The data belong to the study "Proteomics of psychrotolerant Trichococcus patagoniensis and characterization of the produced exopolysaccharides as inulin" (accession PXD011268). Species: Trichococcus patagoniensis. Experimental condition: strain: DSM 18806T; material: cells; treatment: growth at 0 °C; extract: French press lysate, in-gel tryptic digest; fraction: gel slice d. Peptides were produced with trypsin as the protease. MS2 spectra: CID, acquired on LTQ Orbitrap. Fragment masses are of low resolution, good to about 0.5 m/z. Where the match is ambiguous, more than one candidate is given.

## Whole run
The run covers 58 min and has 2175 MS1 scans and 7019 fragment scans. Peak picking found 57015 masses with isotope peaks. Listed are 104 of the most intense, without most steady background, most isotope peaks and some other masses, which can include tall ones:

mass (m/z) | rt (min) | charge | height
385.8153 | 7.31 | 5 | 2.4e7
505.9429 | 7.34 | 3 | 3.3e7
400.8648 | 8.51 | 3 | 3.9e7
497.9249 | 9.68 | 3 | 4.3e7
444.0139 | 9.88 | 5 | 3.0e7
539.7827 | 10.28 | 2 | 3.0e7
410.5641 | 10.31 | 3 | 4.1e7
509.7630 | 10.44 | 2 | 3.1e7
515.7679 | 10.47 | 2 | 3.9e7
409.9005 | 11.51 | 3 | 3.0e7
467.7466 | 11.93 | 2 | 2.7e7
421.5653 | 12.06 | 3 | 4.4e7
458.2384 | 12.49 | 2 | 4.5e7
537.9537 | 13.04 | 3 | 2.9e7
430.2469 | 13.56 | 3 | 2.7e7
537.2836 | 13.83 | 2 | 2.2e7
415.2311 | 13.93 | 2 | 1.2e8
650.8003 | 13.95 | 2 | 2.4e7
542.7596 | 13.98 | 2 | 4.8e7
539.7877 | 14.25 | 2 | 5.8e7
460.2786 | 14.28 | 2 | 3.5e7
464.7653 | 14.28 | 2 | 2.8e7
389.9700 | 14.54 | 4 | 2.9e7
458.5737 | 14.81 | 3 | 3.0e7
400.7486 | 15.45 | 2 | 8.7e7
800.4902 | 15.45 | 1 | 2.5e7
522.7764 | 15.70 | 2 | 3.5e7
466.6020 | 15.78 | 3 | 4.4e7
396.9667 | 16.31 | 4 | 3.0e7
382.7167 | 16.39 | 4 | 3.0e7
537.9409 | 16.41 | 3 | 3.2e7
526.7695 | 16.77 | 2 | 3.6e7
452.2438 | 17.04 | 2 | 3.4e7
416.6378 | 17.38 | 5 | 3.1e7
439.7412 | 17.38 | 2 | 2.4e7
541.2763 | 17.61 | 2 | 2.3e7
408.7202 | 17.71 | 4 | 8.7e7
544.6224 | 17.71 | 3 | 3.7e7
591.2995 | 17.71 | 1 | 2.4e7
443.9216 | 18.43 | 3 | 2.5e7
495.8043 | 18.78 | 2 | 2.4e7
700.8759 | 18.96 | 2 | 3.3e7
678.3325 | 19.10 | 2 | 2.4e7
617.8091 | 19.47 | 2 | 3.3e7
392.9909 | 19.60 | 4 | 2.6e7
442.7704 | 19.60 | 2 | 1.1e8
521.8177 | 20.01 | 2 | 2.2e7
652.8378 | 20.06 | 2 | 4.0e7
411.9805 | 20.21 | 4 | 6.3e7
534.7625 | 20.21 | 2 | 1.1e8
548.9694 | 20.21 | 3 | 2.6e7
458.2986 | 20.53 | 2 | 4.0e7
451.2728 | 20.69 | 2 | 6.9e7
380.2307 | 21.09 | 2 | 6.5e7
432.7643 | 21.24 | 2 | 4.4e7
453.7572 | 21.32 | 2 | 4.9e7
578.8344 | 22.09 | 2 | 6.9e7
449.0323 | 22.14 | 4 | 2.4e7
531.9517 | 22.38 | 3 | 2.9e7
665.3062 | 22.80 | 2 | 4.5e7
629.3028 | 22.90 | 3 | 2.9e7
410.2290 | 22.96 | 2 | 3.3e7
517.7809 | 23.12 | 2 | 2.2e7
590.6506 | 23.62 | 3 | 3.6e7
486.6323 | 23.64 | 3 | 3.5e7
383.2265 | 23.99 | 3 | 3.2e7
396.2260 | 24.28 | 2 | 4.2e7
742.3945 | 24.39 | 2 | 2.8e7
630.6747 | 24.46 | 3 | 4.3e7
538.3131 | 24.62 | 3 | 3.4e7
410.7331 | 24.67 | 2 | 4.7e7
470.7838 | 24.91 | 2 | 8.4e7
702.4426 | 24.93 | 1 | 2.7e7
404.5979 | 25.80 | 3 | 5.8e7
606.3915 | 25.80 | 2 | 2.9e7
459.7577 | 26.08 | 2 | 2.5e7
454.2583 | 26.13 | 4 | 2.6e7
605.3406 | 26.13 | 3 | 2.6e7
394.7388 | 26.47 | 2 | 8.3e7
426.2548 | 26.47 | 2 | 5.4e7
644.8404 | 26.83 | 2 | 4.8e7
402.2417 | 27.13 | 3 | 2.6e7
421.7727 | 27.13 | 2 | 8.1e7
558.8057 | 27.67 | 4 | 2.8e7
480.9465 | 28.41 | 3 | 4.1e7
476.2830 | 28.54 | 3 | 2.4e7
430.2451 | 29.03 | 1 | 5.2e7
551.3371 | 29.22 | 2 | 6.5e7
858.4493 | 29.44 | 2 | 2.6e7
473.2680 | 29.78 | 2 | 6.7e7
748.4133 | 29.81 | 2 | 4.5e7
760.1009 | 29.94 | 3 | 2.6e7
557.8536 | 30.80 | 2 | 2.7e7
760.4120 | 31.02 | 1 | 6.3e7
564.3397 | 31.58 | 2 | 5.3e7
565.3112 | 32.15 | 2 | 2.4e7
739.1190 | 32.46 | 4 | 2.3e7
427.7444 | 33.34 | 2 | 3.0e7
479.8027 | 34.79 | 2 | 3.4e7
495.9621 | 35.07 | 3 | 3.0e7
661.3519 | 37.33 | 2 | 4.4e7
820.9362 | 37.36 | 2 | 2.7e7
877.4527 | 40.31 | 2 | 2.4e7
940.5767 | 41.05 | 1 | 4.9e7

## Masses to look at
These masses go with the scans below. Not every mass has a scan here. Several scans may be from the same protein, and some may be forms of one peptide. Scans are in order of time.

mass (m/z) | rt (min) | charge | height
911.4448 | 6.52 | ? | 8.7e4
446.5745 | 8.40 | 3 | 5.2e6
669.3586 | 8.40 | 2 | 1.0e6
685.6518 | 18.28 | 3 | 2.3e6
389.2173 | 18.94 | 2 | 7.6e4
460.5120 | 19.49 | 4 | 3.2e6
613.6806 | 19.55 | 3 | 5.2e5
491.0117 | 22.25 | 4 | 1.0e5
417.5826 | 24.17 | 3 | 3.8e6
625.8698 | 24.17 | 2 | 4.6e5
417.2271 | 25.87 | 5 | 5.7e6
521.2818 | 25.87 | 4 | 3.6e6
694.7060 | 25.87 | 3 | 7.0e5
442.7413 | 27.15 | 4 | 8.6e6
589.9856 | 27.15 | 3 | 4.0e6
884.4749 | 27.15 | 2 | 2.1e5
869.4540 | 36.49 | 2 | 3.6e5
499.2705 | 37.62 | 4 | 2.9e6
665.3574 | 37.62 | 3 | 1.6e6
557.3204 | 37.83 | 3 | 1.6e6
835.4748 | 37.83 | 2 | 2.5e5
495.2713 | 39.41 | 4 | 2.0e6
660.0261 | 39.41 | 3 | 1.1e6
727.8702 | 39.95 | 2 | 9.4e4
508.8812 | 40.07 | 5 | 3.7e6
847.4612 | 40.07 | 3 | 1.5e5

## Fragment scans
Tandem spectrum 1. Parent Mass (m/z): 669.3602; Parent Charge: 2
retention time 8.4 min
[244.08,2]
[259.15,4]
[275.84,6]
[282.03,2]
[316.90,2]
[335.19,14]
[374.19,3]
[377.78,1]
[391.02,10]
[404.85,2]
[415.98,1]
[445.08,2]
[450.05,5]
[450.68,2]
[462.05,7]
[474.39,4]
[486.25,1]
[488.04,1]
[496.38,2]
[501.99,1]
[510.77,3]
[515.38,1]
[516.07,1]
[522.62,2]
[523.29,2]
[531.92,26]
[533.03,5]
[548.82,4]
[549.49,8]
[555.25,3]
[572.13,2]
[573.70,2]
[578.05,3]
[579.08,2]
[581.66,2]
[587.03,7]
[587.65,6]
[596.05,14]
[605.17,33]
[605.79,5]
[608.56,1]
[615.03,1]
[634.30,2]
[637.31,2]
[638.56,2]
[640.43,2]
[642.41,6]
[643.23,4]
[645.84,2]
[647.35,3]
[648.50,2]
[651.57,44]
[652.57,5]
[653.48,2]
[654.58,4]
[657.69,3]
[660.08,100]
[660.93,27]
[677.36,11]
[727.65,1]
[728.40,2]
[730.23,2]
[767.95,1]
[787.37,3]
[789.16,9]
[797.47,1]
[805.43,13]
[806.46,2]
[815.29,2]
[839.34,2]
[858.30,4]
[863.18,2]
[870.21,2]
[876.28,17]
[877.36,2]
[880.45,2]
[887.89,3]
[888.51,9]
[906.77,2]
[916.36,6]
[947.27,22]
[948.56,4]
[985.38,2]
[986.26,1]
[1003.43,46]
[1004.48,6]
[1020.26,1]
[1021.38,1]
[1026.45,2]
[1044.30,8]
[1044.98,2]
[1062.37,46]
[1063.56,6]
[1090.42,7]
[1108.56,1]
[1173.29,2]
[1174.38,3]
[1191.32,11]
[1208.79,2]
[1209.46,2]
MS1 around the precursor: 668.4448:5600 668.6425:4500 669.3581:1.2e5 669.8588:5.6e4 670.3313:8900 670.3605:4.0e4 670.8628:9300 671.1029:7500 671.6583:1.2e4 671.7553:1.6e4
Identified fragments: 335.19 = y3; 450.05 = y4; 677.36 = y6; 805.43 = y7; 876.28 = y8; 947.27 = y9; 474.39 = y9^2+; 1062.37 = y10; 531.92 = y10^2+; 275.84 = b2; 391.02 = b3; 462.05 = b4; 789.16 = b7; 888.51 = b8; 1003.43 = b9; 1090.42 = b10; 1191.32 = b11; 787.37 = y7-18; 858.30 = y8-18; 1044.30 = y10-18; 259.15 = b2-17; 374.19 = b3-17; 445.08 = b4-17; 870.21 = b8-18; 1174.38 = b11-17; 596.05 = y11^2+ or b11^2+; 660.08 = prec-18^2+; 806.46 = y7 13C; 877.36 = y8 13C; 1004.48 = b9 13C; 1063.56 = y10 13C
Rank 1: FQDAAKKVDSTK
Estimated confidence: almost certain
Source protein: Large ribosomal subunit protein uL1 (rplA, A0A2T5IJB3)

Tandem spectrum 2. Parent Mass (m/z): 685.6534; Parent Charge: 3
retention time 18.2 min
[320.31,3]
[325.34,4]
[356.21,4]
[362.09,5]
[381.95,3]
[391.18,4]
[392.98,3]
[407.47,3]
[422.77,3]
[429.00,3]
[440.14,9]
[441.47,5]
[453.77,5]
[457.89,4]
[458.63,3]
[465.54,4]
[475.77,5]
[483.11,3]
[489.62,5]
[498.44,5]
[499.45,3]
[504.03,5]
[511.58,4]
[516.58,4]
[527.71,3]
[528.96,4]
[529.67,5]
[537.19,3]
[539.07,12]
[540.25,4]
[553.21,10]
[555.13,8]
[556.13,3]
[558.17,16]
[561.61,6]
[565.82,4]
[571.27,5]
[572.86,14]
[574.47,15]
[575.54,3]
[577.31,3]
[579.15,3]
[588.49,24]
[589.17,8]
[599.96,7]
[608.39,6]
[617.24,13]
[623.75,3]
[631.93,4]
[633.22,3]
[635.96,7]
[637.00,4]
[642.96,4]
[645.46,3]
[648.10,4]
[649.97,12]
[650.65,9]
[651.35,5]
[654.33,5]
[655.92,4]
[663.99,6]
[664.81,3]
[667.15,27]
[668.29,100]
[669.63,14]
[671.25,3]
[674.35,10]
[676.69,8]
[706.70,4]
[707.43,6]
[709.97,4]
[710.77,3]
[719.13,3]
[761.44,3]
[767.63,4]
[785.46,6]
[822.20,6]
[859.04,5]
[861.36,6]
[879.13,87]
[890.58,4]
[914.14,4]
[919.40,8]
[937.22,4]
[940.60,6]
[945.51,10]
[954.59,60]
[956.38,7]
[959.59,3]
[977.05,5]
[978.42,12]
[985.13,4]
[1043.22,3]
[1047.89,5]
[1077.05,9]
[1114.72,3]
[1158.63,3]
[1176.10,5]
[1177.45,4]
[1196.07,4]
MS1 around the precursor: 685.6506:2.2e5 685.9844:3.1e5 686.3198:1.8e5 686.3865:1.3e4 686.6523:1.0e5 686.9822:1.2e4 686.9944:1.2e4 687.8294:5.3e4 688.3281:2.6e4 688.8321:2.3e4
Identified fragments: 822.20 = y7; 879.13 = y8; 440.14 = y8^2+; 978.42 = y9; 528.96 = b5; 914.14 = b10; 1077.05 = b11; 539.07 = b11^2+; 588.49 = b12^2+; 617.24 = b13^2+; 674.35 = b14^2+; 954.59 = b19^2+; 919.40 = y18-18^2+
Rank 1: AKEAEAAGADYVGDADM[Oxidation]VQK
Estimated confidence: almost certain
Source protein: Large ribosomal subunit protein uL1 (rplA, A0A2T5IJB3)

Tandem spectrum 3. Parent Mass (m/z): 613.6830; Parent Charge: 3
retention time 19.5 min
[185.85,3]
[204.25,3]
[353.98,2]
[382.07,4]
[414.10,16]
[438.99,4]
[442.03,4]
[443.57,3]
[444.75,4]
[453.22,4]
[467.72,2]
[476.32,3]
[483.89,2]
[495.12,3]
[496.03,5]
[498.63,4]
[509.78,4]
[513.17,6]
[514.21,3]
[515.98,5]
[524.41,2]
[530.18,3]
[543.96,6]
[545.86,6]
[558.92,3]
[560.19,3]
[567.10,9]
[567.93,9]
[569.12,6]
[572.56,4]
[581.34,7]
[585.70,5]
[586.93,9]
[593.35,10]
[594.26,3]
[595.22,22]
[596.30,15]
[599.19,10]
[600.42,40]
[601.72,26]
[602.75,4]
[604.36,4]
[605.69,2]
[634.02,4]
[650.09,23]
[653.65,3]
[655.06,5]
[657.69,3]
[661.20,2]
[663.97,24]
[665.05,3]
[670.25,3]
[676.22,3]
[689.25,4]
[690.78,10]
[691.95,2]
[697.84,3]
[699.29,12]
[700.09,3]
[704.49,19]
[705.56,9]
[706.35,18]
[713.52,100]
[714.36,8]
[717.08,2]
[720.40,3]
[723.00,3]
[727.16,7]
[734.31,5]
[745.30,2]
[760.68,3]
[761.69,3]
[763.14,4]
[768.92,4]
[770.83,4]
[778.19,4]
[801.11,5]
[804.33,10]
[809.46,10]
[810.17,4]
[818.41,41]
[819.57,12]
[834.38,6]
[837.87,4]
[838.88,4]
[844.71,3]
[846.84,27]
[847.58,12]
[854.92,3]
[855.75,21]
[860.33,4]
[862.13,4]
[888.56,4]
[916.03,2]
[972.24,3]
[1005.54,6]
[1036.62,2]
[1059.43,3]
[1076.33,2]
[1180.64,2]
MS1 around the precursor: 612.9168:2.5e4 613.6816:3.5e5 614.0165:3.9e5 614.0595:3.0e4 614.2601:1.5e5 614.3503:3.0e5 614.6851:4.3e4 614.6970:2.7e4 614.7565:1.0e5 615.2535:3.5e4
Identified fragments: 414.10 = y4; 513.17 = y5; 650.09 = y6; 1005.54 = y10; 567.10 = y11^2+; 706.35 = b6; 834.38 = b7; 1076.33 = b10; 595.22 = b11^2+; 663.97 = b12^2+; 713.52 = b13^2+; 818.41 = b15^2+; 846.84 = b16^2+; 704.49 = b13-18^2+; 809.46 = b15-18^2+
Rank 1: VTYRADKAGNIHVPIGK
Estimated confidence: almost certain
Source protein: Large ribosomal subunit protein uL1 (rplA, A0A2T5IJB3)

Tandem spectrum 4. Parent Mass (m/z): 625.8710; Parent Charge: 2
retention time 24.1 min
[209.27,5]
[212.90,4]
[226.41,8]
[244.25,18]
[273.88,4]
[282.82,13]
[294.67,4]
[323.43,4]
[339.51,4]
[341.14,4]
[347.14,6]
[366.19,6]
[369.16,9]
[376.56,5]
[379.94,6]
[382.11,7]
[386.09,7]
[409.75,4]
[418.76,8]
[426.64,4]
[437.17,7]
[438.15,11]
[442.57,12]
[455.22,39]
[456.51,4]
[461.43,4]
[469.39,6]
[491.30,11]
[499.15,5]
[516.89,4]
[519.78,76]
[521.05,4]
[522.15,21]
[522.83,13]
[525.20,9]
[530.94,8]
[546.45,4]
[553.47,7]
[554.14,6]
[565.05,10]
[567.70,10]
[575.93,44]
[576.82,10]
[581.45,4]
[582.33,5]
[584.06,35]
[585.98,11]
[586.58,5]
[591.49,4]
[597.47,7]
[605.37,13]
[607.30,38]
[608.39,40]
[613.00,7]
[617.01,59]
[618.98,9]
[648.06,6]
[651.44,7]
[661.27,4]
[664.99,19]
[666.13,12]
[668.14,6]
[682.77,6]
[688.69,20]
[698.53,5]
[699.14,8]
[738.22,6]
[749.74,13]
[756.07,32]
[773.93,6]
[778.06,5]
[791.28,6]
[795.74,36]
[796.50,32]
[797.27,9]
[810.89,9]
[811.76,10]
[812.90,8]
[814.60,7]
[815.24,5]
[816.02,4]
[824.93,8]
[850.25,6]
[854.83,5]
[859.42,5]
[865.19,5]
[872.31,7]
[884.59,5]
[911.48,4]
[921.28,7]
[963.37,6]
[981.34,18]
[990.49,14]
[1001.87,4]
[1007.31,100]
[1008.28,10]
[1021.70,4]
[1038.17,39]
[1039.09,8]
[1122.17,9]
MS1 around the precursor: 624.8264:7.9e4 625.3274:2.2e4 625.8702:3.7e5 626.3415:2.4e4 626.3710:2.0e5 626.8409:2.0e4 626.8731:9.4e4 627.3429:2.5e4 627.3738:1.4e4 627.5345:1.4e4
Identified fragments: 455.22 = y4; 585.98 = y5; 699.14 = y6; 756.07 = y7; 442.57 = y8^2+; 981.34 = y9; 491.30 = y9^2+; 1038.17 = y10; 519.78 = y10^2+; 575.93 = y11^2+; 212.90 = b2; 664.99 = b7; 1007.31 = b10; 438.15 = y4-17 or b9-18^2+; 617.01 = prec-18^2+; 1008.28 = b10 13C; 1039.09 = y10 13C
Rank 1: VLGPKGLMPNPK
Estimated confidence: almost certain
Source protein: Large ribosomal subunit protein uL1 (rplA, A0A2T5IJB3)

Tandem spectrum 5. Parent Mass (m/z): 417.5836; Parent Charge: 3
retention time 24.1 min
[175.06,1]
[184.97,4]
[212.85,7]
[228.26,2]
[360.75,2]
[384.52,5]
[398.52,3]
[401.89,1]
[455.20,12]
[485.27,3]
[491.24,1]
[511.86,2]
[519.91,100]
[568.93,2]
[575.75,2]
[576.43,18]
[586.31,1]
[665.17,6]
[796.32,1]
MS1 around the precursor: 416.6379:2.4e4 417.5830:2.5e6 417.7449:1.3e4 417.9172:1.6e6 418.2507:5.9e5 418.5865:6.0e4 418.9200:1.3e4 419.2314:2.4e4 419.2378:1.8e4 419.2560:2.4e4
Same neutral mass as scan 4, at another charge and at about the same time. The peaks in common include that scan's b2, b7, y4 and y10^2+.
Identified fragments: 455.20 = y4; 228.26 = y4^2+; 519.91 = y10^2+; 576.43 = y11^2+; 384.52 = y11^3+; 212.85 = b2; 665.17 = b7; 796.32 = b8; 398.52 = b8^2+; 184.97 = a2
Rank 1: VLGPKGLMPNPK
Estimated confidence: highly likely
Source protein: Large ribosomal subunit protein uL1 (rplA, A0A2T5IJB3)

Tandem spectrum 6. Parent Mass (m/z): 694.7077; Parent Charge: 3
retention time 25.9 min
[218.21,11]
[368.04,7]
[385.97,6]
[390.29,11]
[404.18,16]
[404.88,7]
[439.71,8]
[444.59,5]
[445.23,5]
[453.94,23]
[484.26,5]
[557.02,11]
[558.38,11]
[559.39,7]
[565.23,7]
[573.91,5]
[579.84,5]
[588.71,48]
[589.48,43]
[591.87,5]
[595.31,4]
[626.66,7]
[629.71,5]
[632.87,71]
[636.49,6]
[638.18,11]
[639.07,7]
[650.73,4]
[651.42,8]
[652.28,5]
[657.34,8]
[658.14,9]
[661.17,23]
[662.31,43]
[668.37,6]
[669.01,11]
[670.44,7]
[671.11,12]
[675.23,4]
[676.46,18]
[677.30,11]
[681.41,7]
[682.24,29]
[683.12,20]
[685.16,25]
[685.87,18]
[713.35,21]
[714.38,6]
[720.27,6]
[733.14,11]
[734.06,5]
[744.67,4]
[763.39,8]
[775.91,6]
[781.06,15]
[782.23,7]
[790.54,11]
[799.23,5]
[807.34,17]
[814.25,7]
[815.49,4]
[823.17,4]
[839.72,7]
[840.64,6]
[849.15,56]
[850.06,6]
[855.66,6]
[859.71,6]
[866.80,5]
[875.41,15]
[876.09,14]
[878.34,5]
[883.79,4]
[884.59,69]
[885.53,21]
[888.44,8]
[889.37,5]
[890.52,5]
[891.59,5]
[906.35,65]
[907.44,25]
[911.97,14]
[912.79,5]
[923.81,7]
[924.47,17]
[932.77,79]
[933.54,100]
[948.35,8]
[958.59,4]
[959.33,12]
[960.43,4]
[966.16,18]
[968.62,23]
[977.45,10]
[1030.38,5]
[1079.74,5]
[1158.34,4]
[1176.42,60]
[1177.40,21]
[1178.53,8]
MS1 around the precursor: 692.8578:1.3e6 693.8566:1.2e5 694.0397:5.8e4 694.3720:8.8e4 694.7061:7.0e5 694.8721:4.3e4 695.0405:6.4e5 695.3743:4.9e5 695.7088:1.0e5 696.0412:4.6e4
Identified fragments: 595.31 = y5; 682.24 = y6; 1176.42 = y11; 588.71 = y11^2+; 638.18 = y12^2+; 849.15 = y16^2+; 884.59 = y17^2+; 632.87 = y18^3+; 671.11 = y19^3+; 557.02 = b6; 807.34 = b8; 404.18 = b8^2+; 906.35 = b9; 453.94 = b9^2+; 651.42 = b13^2+; 932.77 = b18^2+; 968.62 = b19^2+; 368.04 = b4-18; 888.44 = b9-18; 875.41 = b17^2+ or y17-18^2+; 948.35 = y9-18 or y18^2+; 907.44 = b9 13C; 1177.40 = y11 13C
Rank 1: ADKAGNIHVPIGKVSFDDAK
Estimated confidence: almost certain
Source protein: Large ribosomal subunit protein uL1 (rplA, A0A2T5IJB3)

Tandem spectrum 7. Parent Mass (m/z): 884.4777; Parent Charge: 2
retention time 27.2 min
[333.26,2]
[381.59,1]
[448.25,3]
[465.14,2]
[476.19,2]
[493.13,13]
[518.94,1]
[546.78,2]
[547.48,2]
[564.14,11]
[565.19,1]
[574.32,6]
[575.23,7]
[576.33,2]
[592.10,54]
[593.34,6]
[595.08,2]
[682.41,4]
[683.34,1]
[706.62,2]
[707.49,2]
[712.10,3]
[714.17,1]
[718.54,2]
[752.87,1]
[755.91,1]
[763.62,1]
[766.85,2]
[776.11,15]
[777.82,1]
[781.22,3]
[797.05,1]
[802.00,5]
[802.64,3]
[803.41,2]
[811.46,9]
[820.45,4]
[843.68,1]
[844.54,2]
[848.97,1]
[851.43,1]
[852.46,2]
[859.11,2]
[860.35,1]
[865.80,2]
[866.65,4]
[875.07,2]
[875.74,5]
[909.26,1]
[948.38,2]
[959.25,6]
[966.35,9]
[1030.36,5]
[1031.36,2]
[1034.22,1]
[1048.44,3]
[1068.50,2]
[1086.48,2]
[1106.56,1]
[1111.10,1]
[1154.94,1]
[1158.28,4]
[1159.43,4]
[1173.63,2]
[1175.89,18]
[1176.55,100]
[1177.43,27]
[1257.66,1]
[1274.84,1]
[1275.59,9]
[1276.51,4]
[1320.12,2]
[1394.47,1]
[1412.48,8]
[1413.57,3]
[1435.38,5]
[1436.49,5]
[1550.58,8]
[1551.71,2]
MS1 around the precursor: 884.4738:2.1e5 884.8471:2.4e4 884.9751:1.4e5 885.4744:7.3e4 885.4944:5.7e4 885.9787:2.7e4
Relative to scan 6, this peptide measures about 314.16 Da lighter. Recurring here: that scan's y11. Moved by the same mass, divided by the ion's charge: scan 6's b8 to 493.13 (b5 here), b9 to 592.10 (b6 here), b18^2+ to 776.11 (b15^2+ here).
Identified fragments: 448.25 = y4; 781.22 = y7; 966.35 = y9; 1176.55 = y11; 1275.59 = y12; 1412.48 = y13; 706.62 = y13^2+; 820.45 = y15^2+; 493.13 = b5; 592.10 = b6; 859.11 = b9; 1550.58 = b15; 776.11 = b15^2+; 948.38 = y9-18; 1158.28 = y11-18; 476.19 = b5-17; 575.23 = b6-17; 1068.50 = b11-18; 465.14 = a5; 564.14 = a6; 811.46 = b16^2+ or y15-18^2+; 576.33 = b6-17 13C; 1177.43 = y11 13C; 1276.51 = y12 13C; 1413.57 = y13 13C; 1551.71 = b15 13C
Rank 1: AGNIHVPIGKVSFDDAK
Estimated confidence: almost certain
Source protein: Large ribosomal subunit protein uL1 (rplA, A0A2T5IJB3)

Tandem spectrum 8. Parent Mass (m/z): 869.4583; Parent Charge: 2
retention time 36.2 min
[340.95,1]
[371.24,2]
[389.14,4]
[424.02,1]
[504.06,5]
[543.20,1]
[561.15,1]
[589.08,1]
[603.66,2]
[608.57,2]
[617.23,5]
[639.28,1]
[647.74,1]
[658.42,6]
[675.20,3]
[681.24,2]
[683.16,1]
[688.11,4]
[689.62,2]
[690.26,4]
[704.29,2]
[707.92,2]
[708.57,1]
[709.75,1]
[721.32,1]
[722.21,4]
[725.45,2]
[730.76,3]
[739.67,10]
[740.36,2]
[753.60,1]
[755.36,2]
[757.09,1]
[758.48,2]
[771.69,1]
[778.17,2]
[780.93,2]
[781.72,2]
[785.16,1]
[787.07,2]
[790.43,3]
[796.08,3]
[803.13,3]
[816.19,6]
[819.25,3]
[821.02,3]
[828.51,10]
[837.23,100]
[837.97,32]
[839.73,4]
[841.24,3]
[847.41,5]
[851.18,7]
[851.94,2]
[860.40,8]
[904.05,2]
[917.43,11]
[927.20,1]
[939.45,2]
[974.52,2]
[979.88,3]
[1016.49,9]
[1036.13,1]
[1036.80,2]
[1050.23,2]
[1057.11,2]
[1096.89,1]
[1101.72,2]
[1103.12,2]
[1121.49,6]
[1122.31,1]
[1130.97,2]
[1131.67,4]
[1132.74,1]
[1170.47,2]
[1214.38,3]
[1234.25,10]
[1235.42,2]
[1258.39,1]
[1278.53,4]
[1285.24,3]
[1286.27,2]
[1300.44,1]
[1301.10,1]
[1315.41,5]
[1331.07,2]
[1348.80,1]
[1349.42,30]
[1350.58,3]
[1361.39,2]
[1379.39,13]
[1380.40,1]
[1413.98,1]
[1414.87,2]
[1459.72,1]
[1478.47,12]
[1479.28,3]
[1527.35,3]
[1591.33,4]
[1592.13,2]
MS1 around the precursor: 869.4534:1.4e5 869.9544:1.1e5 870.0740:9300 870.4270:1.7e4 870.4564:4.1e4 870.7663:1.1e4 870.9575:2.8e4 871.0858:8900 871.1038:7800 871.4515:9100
Identified fragments: 389.14 = y3; 504.06 = y4; 617.23 = y5; 688.11 = y6; 816.19 = y7; 917.43 = y8; 1016.49 = y9; 1278.53 = y11; 1379.39 = y12; 690.26 = y12^2+; 790.43 = y14^2+; 722.21 = b7; 821.02 = b8; 1050.23 = b10; 1121.49 = b11; 1234.25 = b12; 1349.42 = b13; 803.13 = b8-18; 739.67 = y13^2+ or b14^2+; 1478.47 = y13 or b14; 860.40 = prec-18^2+; 1122.31 = b11 13C; 1235.42 = b12 13C; 1350.58 = b13 13C; 1380.40 = y12 13C
Rank 1: TGTVTM[Oxidation]DVTKAIDEIK
Estimated confidence: almost certain
Source protein: Large ribosomal subunit protein uL1 (rplA, A0A2T5IJB3)

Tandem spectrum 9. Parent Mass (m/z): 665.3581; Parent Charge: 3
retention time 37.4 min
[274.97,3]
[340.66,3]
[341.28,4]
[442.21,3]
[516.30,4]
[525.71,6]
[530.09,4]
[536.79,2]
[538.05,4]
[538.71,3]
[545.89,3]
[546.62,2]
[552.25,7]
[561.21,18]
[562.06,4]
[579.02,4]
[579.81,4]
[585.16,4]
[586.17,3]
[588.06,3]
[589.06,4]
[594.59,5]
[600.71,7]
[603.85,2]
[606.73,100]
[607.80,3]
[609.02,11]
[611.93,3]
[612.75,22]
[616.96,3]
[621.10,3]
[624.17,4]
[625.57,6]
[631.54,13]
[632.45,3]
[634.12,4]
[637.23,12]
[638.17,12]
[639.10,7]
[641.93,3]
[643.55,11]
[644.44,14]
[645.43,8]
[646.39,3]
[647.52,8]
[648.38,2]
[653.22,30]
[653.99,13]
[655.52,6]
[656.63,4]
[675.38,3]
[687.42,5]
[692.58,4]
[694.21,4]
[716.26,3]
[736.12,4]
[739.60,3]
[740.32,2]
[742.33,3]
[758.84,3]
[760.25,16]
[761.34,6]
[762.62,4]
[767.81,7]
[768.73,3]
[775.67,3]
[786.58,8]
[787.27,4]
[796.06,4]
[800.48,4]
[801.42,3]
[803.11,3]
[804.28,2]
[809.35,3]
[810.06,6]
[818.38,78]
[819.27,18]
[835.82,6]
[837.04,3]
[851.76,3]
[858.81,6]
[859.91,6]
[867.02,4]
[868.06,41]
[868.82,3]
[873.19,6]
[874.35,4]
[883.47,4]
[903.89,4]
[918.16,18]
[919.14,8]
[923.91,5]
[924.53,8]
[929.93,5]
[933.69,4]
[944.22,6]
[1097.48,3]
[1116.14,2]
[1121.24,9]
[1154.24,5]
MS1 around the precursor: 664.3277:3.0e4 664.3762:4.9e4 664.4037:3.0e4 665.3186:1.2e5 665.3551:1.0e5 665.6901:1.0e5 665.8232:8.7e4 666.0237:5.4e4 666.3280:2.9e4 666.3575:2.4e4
Against scan 8, this peptide measures about 256.15 Da heavier. Shared peaks include that scan's b11. Shifted by that mass, divided by the ion's charge: that scan's y4 to 760.25 (y7 here), y12^2+ to 818.38 (y15^2+ here), y14^2+ to 918.16 (y17^2+ here).
Identified fragments: 274.97 = y3; 516.30 = y5; 760.25 = y7; 637.23 = y12^2+; 818.38 = y15^2+; 868.06 = y16^2+; 918.16 = y17^2+; 612.75 = y17^3+; 631.54 = y18^3+; 1121.24 = b11; 561.21 = b11^2+; 924.53 = b18^2+; 761.34 = y7 13C
Rank 1: TGTVTM[Oxidation]DVTKAIDEIKAGK
Estimated confidence: almost certain
Source protein: Large ribosomal subunit protein uL1 (rplA, A0A2T5IJB3)

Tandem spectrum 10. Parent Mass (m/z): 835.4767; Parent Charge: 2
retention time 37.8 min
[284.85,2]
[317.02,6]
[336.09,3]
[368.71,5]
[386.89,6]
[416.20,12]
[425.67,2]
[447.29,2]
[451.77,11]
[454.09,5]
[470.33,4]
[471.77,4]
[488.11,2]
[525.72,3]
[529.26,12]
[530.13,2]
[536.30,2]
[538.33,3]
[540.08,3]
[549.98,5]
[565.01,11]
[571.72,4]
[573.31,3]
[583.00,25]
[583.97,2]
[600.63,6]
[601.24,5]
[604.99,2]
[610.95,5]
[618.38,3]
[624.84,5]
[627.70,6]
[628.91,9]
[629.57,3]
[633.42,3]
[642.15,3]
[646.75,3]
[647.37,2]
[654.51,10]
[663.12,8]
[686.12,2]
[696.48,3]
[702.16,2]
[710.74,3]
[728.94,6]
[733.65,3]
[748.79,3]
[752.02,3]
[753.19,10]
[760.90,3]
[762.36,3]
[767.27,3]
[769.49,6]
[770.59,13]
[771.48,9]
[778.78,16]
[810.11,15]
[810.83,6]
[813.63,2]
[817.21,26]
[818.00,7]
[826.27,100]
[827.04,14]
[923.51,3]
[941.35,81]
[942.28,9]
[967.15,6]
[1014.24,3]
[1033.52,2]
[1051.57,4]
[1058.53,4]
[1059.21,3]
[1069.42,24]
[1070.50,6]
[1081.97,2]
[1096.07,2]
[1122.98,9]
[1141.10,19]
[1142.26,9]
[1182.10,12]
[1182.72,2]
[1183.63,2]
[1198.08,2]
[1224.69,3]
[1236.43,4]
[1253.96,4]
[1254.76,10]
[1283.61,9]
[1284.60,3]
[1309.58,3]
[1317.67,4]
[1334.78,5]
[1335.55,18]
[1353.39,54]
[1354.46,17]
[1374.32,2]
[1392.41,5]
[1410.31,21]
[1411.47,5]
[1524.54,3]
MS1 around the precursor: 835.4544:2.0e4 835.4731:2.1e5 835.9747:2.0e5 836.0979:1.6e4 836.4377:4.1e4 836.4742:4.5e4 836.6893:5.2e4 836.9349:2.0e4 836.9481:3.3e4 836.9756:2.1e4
Identified fragments: 317.02 = y3; 416.20 = y4; 529.26 = y5; 941.35 = y9; 1069.42 = y10; 1283.61 = y12; 386.89 = b4; 488.11 = b5; 601.24 = b6; 1353.39 = b13; 583.00 = b6-18; 1236.43 = b12-18; 1335.55 = b13-18; 530.13 = y5 13C; 583.97 = b6-18 13C; 942.28 = y9 13C; 1070.50 = y10 13C; 1284.60 = y12 13C; 1354.46 = b13 13C
Rank 1: EGAETLKPSLDLVGKI
Estimated confidence: almost certain
Source protein: Alkyl hydroperoxide reductase C (C8U37_1081, A0A2T5IKS8)

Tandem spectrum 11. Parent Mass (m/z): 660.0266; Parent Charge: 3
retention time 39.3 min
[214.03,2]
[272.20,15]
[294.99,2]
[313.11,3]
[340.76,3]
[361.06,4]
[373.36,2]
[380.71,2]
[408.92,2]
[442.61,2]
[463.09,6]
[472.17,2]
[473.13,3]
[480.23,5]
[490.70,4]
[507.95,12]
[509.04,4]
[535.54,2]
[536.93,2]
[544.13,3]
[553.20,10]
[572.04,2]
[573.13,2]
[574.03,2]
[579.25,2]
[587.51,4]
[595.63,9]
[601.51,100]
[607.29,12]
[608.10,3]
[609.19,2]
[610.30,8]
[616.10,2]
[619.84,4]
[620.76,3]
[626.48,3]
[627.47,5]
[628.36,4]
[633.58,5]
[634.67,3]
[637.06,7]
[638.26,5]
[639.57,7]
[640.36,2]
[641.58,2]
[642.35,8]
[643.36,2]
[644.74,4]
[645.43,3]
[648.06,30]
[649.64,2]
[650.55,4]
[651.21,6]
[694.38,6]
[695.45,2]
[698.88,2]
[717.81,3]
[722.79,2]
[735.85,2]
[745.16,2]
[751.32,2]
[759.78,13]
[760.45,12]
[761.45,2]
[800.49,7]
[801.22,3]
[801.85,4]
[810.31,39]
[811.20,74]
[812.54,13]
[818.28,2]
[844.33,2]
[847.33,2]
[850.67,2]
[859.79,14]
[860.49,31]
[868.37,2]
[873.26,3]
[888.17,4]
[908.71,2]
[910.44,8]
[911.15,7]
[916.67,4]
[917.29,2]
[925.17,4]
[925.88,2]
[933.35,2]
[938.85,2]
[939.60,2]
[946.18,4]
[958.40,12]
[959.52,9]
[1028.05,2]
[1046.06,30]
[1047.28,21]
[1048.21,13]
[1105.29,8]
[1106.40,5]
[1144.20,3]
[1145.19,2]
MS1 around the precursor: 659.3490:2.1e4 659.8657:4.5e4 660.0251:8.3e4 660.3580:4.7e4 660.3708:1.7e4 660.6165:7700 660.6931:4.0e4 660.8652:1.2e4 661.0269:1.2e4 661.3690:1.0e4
Compared with scan 9, the neutral mass is about 15.99 Da lighter. The peaks in common include scan 9's y7 and y12^2+. Shifted by that mass, divided by the ion's charge: that scan's b11^2+ to 553.20, b18^2+ to 916.67, y15^2+ to 810.31, y16^2+ to 859.79, y17^2+ to 910.44.
Identified fragments: 645.43 = y6; 760.45 = y7; 587.51 = y11^2+; 637.06 = y12^2+; 694.38 = y13^2+; 759.78 = y14^2+; 810.31 = y15^2+; 859.79 = y16^2+; 910.44 = y17^2+; 607.29 = y17^3+; 553.20 = b11^2+; 610.30 = b12^2+; 916.67 = b18^2+; 627.47 = y6-18; 761.45 = y7 13C
Rank 1: TGTVTMDVTKAIDEIKAGK
Estimated confidence: almost certain
Source protein: Large ribosomal subunit protein uL1 (rplA, A0A2T5IJB3)

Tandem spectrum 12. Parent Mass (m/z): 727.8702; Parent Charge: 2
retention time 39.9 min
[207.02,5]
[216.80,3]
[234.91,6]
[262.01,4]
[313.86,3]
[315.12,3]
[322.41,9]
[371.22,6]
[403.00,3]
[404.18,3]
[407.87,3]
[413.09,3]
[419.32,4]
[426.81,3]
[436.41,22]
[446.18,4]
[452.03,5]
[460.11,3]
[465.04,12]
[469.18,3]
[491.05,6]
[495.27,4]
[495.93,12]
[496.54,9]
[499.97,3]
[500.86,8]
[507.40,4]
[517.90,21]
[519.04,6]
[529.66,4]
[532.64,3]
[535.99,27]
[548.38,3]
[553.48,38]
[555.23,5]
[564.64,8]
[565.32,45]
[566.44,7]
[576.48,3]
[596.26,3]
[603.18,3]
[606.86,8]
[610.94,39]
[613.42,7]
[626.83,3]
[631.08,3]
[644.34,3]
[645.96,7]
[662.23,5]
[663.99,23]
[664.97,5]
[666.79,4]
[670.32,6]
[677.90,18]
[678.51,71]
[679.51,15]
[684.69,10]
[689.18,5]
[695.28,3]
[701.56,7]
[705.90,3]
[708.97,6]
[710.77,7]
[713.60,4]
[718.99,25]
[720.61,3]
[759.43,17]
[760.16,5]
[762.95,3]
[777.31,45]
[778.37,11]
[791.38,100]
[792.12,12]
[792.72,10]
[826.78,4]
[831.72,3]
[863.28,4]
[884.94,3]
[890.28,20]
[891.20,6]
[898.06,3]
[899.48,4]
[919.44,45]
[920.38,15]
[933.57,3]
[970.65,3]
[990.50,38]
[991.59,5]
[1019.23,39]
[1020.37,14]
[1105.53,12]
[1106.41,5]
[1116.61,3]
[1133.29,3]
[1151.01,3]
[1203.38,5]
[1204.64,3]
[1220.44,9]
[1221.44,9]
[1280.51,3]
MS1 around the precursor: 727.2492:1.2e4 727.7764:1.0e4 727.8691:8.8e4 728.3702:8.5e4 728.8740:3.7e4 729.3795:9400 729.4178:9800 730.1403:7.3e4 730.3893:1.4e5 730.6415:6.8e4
Identified fragments: 565.32 = y4; 678.51 = y5; 791.38 = y6; 919.44 = y7; 990.50 = y8; 495.93 = y8^2+; 1105.53 = y9; 553.48 = y9^2+; 1220.44 = y10; 610.94 = y10^2+; 684.69 = y11^2+; 234.91 = b2; 465.04 = b4; 535.99 = b5; 663.99 = b6; 777.31 = b7; 890.28 = b8; 1019.23 = b9; 1280.51 = b11; 759.43 = b7-18; 207.02 = a2; 718.99 = prec-18^2+; 566.44 = y4 13C; 664.97 = b6 13C; 679.51 = y5 13C; 778.37 = b7 13C; 891.20 = b8 13C; 920.38 = y7 13C; 991.59 = y8 13C; 1020.37 = b9 13C; 1106.41 = y9 13C; 1221.44 = y10 13C
Rank 1: SFDDAKLLENFR
Estimated confidence: almost certain
Source protein: Large ribosomal subunit protein uL1 (rplA, A0A2T5IJB3)

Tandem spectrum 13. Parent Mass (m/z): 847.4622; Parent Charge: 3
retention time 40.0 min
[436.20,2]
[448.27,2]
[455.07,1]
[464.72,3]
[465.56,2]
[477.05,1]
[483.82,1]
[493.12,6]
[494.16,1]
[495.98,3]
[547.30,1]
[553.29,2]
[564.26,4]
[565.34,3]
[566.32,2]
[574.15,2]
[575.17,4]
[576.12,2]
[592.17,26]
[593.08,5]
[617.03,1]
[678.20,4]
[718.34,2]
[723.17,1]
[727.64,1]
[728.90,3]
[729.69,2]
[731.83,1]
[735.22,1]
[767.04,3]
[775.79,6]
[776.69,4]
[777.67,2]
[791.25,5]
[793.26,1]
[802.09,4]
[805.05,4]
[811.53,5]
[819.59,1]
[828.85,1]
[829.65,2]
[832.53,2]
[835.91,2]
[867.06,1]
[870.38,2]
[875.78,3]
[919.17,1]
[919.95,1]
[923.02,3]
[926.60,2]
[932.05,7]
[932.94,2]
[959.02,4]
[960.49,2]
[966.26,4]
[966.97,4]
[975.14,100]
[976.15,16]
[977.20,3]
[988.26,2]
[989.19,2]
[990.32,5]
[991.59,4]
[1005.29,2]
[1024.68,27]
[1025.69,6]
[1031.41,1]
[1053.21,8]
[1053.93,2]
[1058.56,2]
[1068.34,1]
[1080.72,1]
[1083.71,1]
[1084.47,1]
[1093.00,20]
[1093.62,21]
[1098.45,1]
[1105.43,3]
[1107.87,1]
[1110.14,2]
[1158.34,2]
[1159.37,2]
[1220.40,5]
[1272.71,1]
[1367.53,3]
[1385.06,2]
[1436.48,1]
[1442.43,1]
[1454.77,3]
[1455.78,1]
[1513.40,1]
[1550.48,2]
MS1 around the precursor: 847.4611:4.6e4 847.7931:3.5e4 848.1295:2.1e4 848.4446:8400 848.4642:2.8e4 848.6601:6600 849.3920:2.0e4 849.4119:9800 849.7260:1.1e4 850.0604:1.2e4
Against scan 7, this peptide measures about 772.42 Da heavier. Shared peaks include scan 7's b5, b6, b15 and b15^2+. Moved by the same mass, divided by the ion's charge: that scan's y4 to 1220.40 (y10 here), y13^2+ to 1093.00 (y19^2+ here).
Identified fragments: 678.20 = y5; 791.25 = y6; 990.32 = y8; 1105.43 = y9; 1220.40 = y10; 1367.53 = y11; 975.14 = y17^2+; 1024.68 = y18^2+; 1093.00 = y19^2+; 493.12 = b5; 592.17 = b6; 1550.48 = b15; 775.79 = b15^2+; 932.05 = b18^2+; 1110.14 = b21^2+; 575.17 = b6-17; 494.16 = b5 13C; 576.12 = b6-17 13C; 593.08 = b6 13C
Rank 1: AGNIHVPIGKVSFDDAKLLENFR
Estimated confidence: almost certain
Source protein: Large ribosomal subunit protein uL1 (rplA, A0A2T5IJB3)

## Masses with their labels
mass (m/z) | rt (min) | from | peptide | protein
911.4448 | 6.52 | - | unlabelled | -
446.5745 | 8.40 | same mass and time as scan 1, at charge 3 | FQDAAKKVDSTK | rplA
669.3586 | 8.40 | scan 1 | FQDAAKKVDSTK | rplA
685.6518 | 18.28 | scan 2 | AKEAEAAGADYVGDADM[Oxidation]VQK | rplA
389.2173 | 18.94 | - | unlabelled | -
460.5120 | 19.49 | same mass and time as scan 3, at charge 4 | VTYRADKAGNIHVPIGK | rplA
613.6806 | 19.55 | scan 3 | VTYRADKAGNIHVPIGK | rplA
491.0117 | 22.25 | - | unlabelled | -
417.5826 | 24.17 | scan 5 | VLGPKGLMPNPK | rplA
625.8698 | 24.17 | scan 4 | VLGPKGLMPNPK | rplA
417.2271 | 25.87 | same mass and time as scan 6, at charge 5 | ADKAGNIHVPIGKVSFDDAK | rplA
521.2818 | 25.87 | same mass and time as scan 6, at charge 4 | ADKAGNIHVPIGKVSFDDAK | rplA
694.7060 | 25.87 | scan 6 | ADKAGNIHVPIGKVSFDDAK | rplA
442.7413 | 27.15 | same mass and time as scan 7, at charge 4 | AGNIHVPIGKVSFDDAK | rplA
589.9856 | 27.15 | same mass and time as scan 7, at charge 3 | AGNIHVPIGKVSFDDAK | rplA
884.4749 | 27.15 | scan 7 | AGNIHVPIGKVSFDDAK | rplA
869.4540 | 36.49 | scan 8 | TGTVTM[Oxidation]DVTKAIDEIK | rplA
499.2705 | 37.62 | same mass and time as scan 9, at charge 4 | TGTVTM[Oxidation]DVTKAIDEIKAGK | rplA
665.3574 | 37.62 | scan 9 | TGTVTM[Oxidation]DVTKAIDEIKAGK | rplA
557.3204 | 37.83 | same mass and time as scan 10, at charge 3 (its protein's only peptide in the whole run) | EGAETLKPSLDLVGKI | Alkyl hydroperoxide reductase C (A0A2T5IKS8) (rests on one peptide)
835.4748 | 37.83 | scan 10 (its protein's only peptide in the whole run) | EGAETLKPSLDLVGKI | Alkyl hydroperoxide reductase C (A0A2T5IKS8) (rests on one peptide)
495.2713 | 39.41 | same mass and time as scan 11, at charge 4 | TGTVTMDVTKAIDEIKAGK | rplA
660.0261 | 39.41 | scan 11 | TGTVTMDVTKAIDEIKAGK | rplA
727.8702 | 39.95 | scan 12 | SFDDAKLLENFR | rplA
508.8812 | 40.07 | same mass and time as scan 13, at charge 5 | AGNIHVPIGKVSFDDAKLLENFR | rplA
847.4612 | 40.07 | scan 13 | AGNIHVPIGKVSFDDAKLLENFR | rplA

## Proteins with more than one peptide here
- Scans 1, 2, 3, 4, 5, 6, 7, 8, 9, 11, 12 and 13: 10 peptides of Large ribosomal subunit protein uL1 (rplA, A0A2T5IJB3). These scans cover residues 8-19, 84-103 and 130-190 of its 229 residues.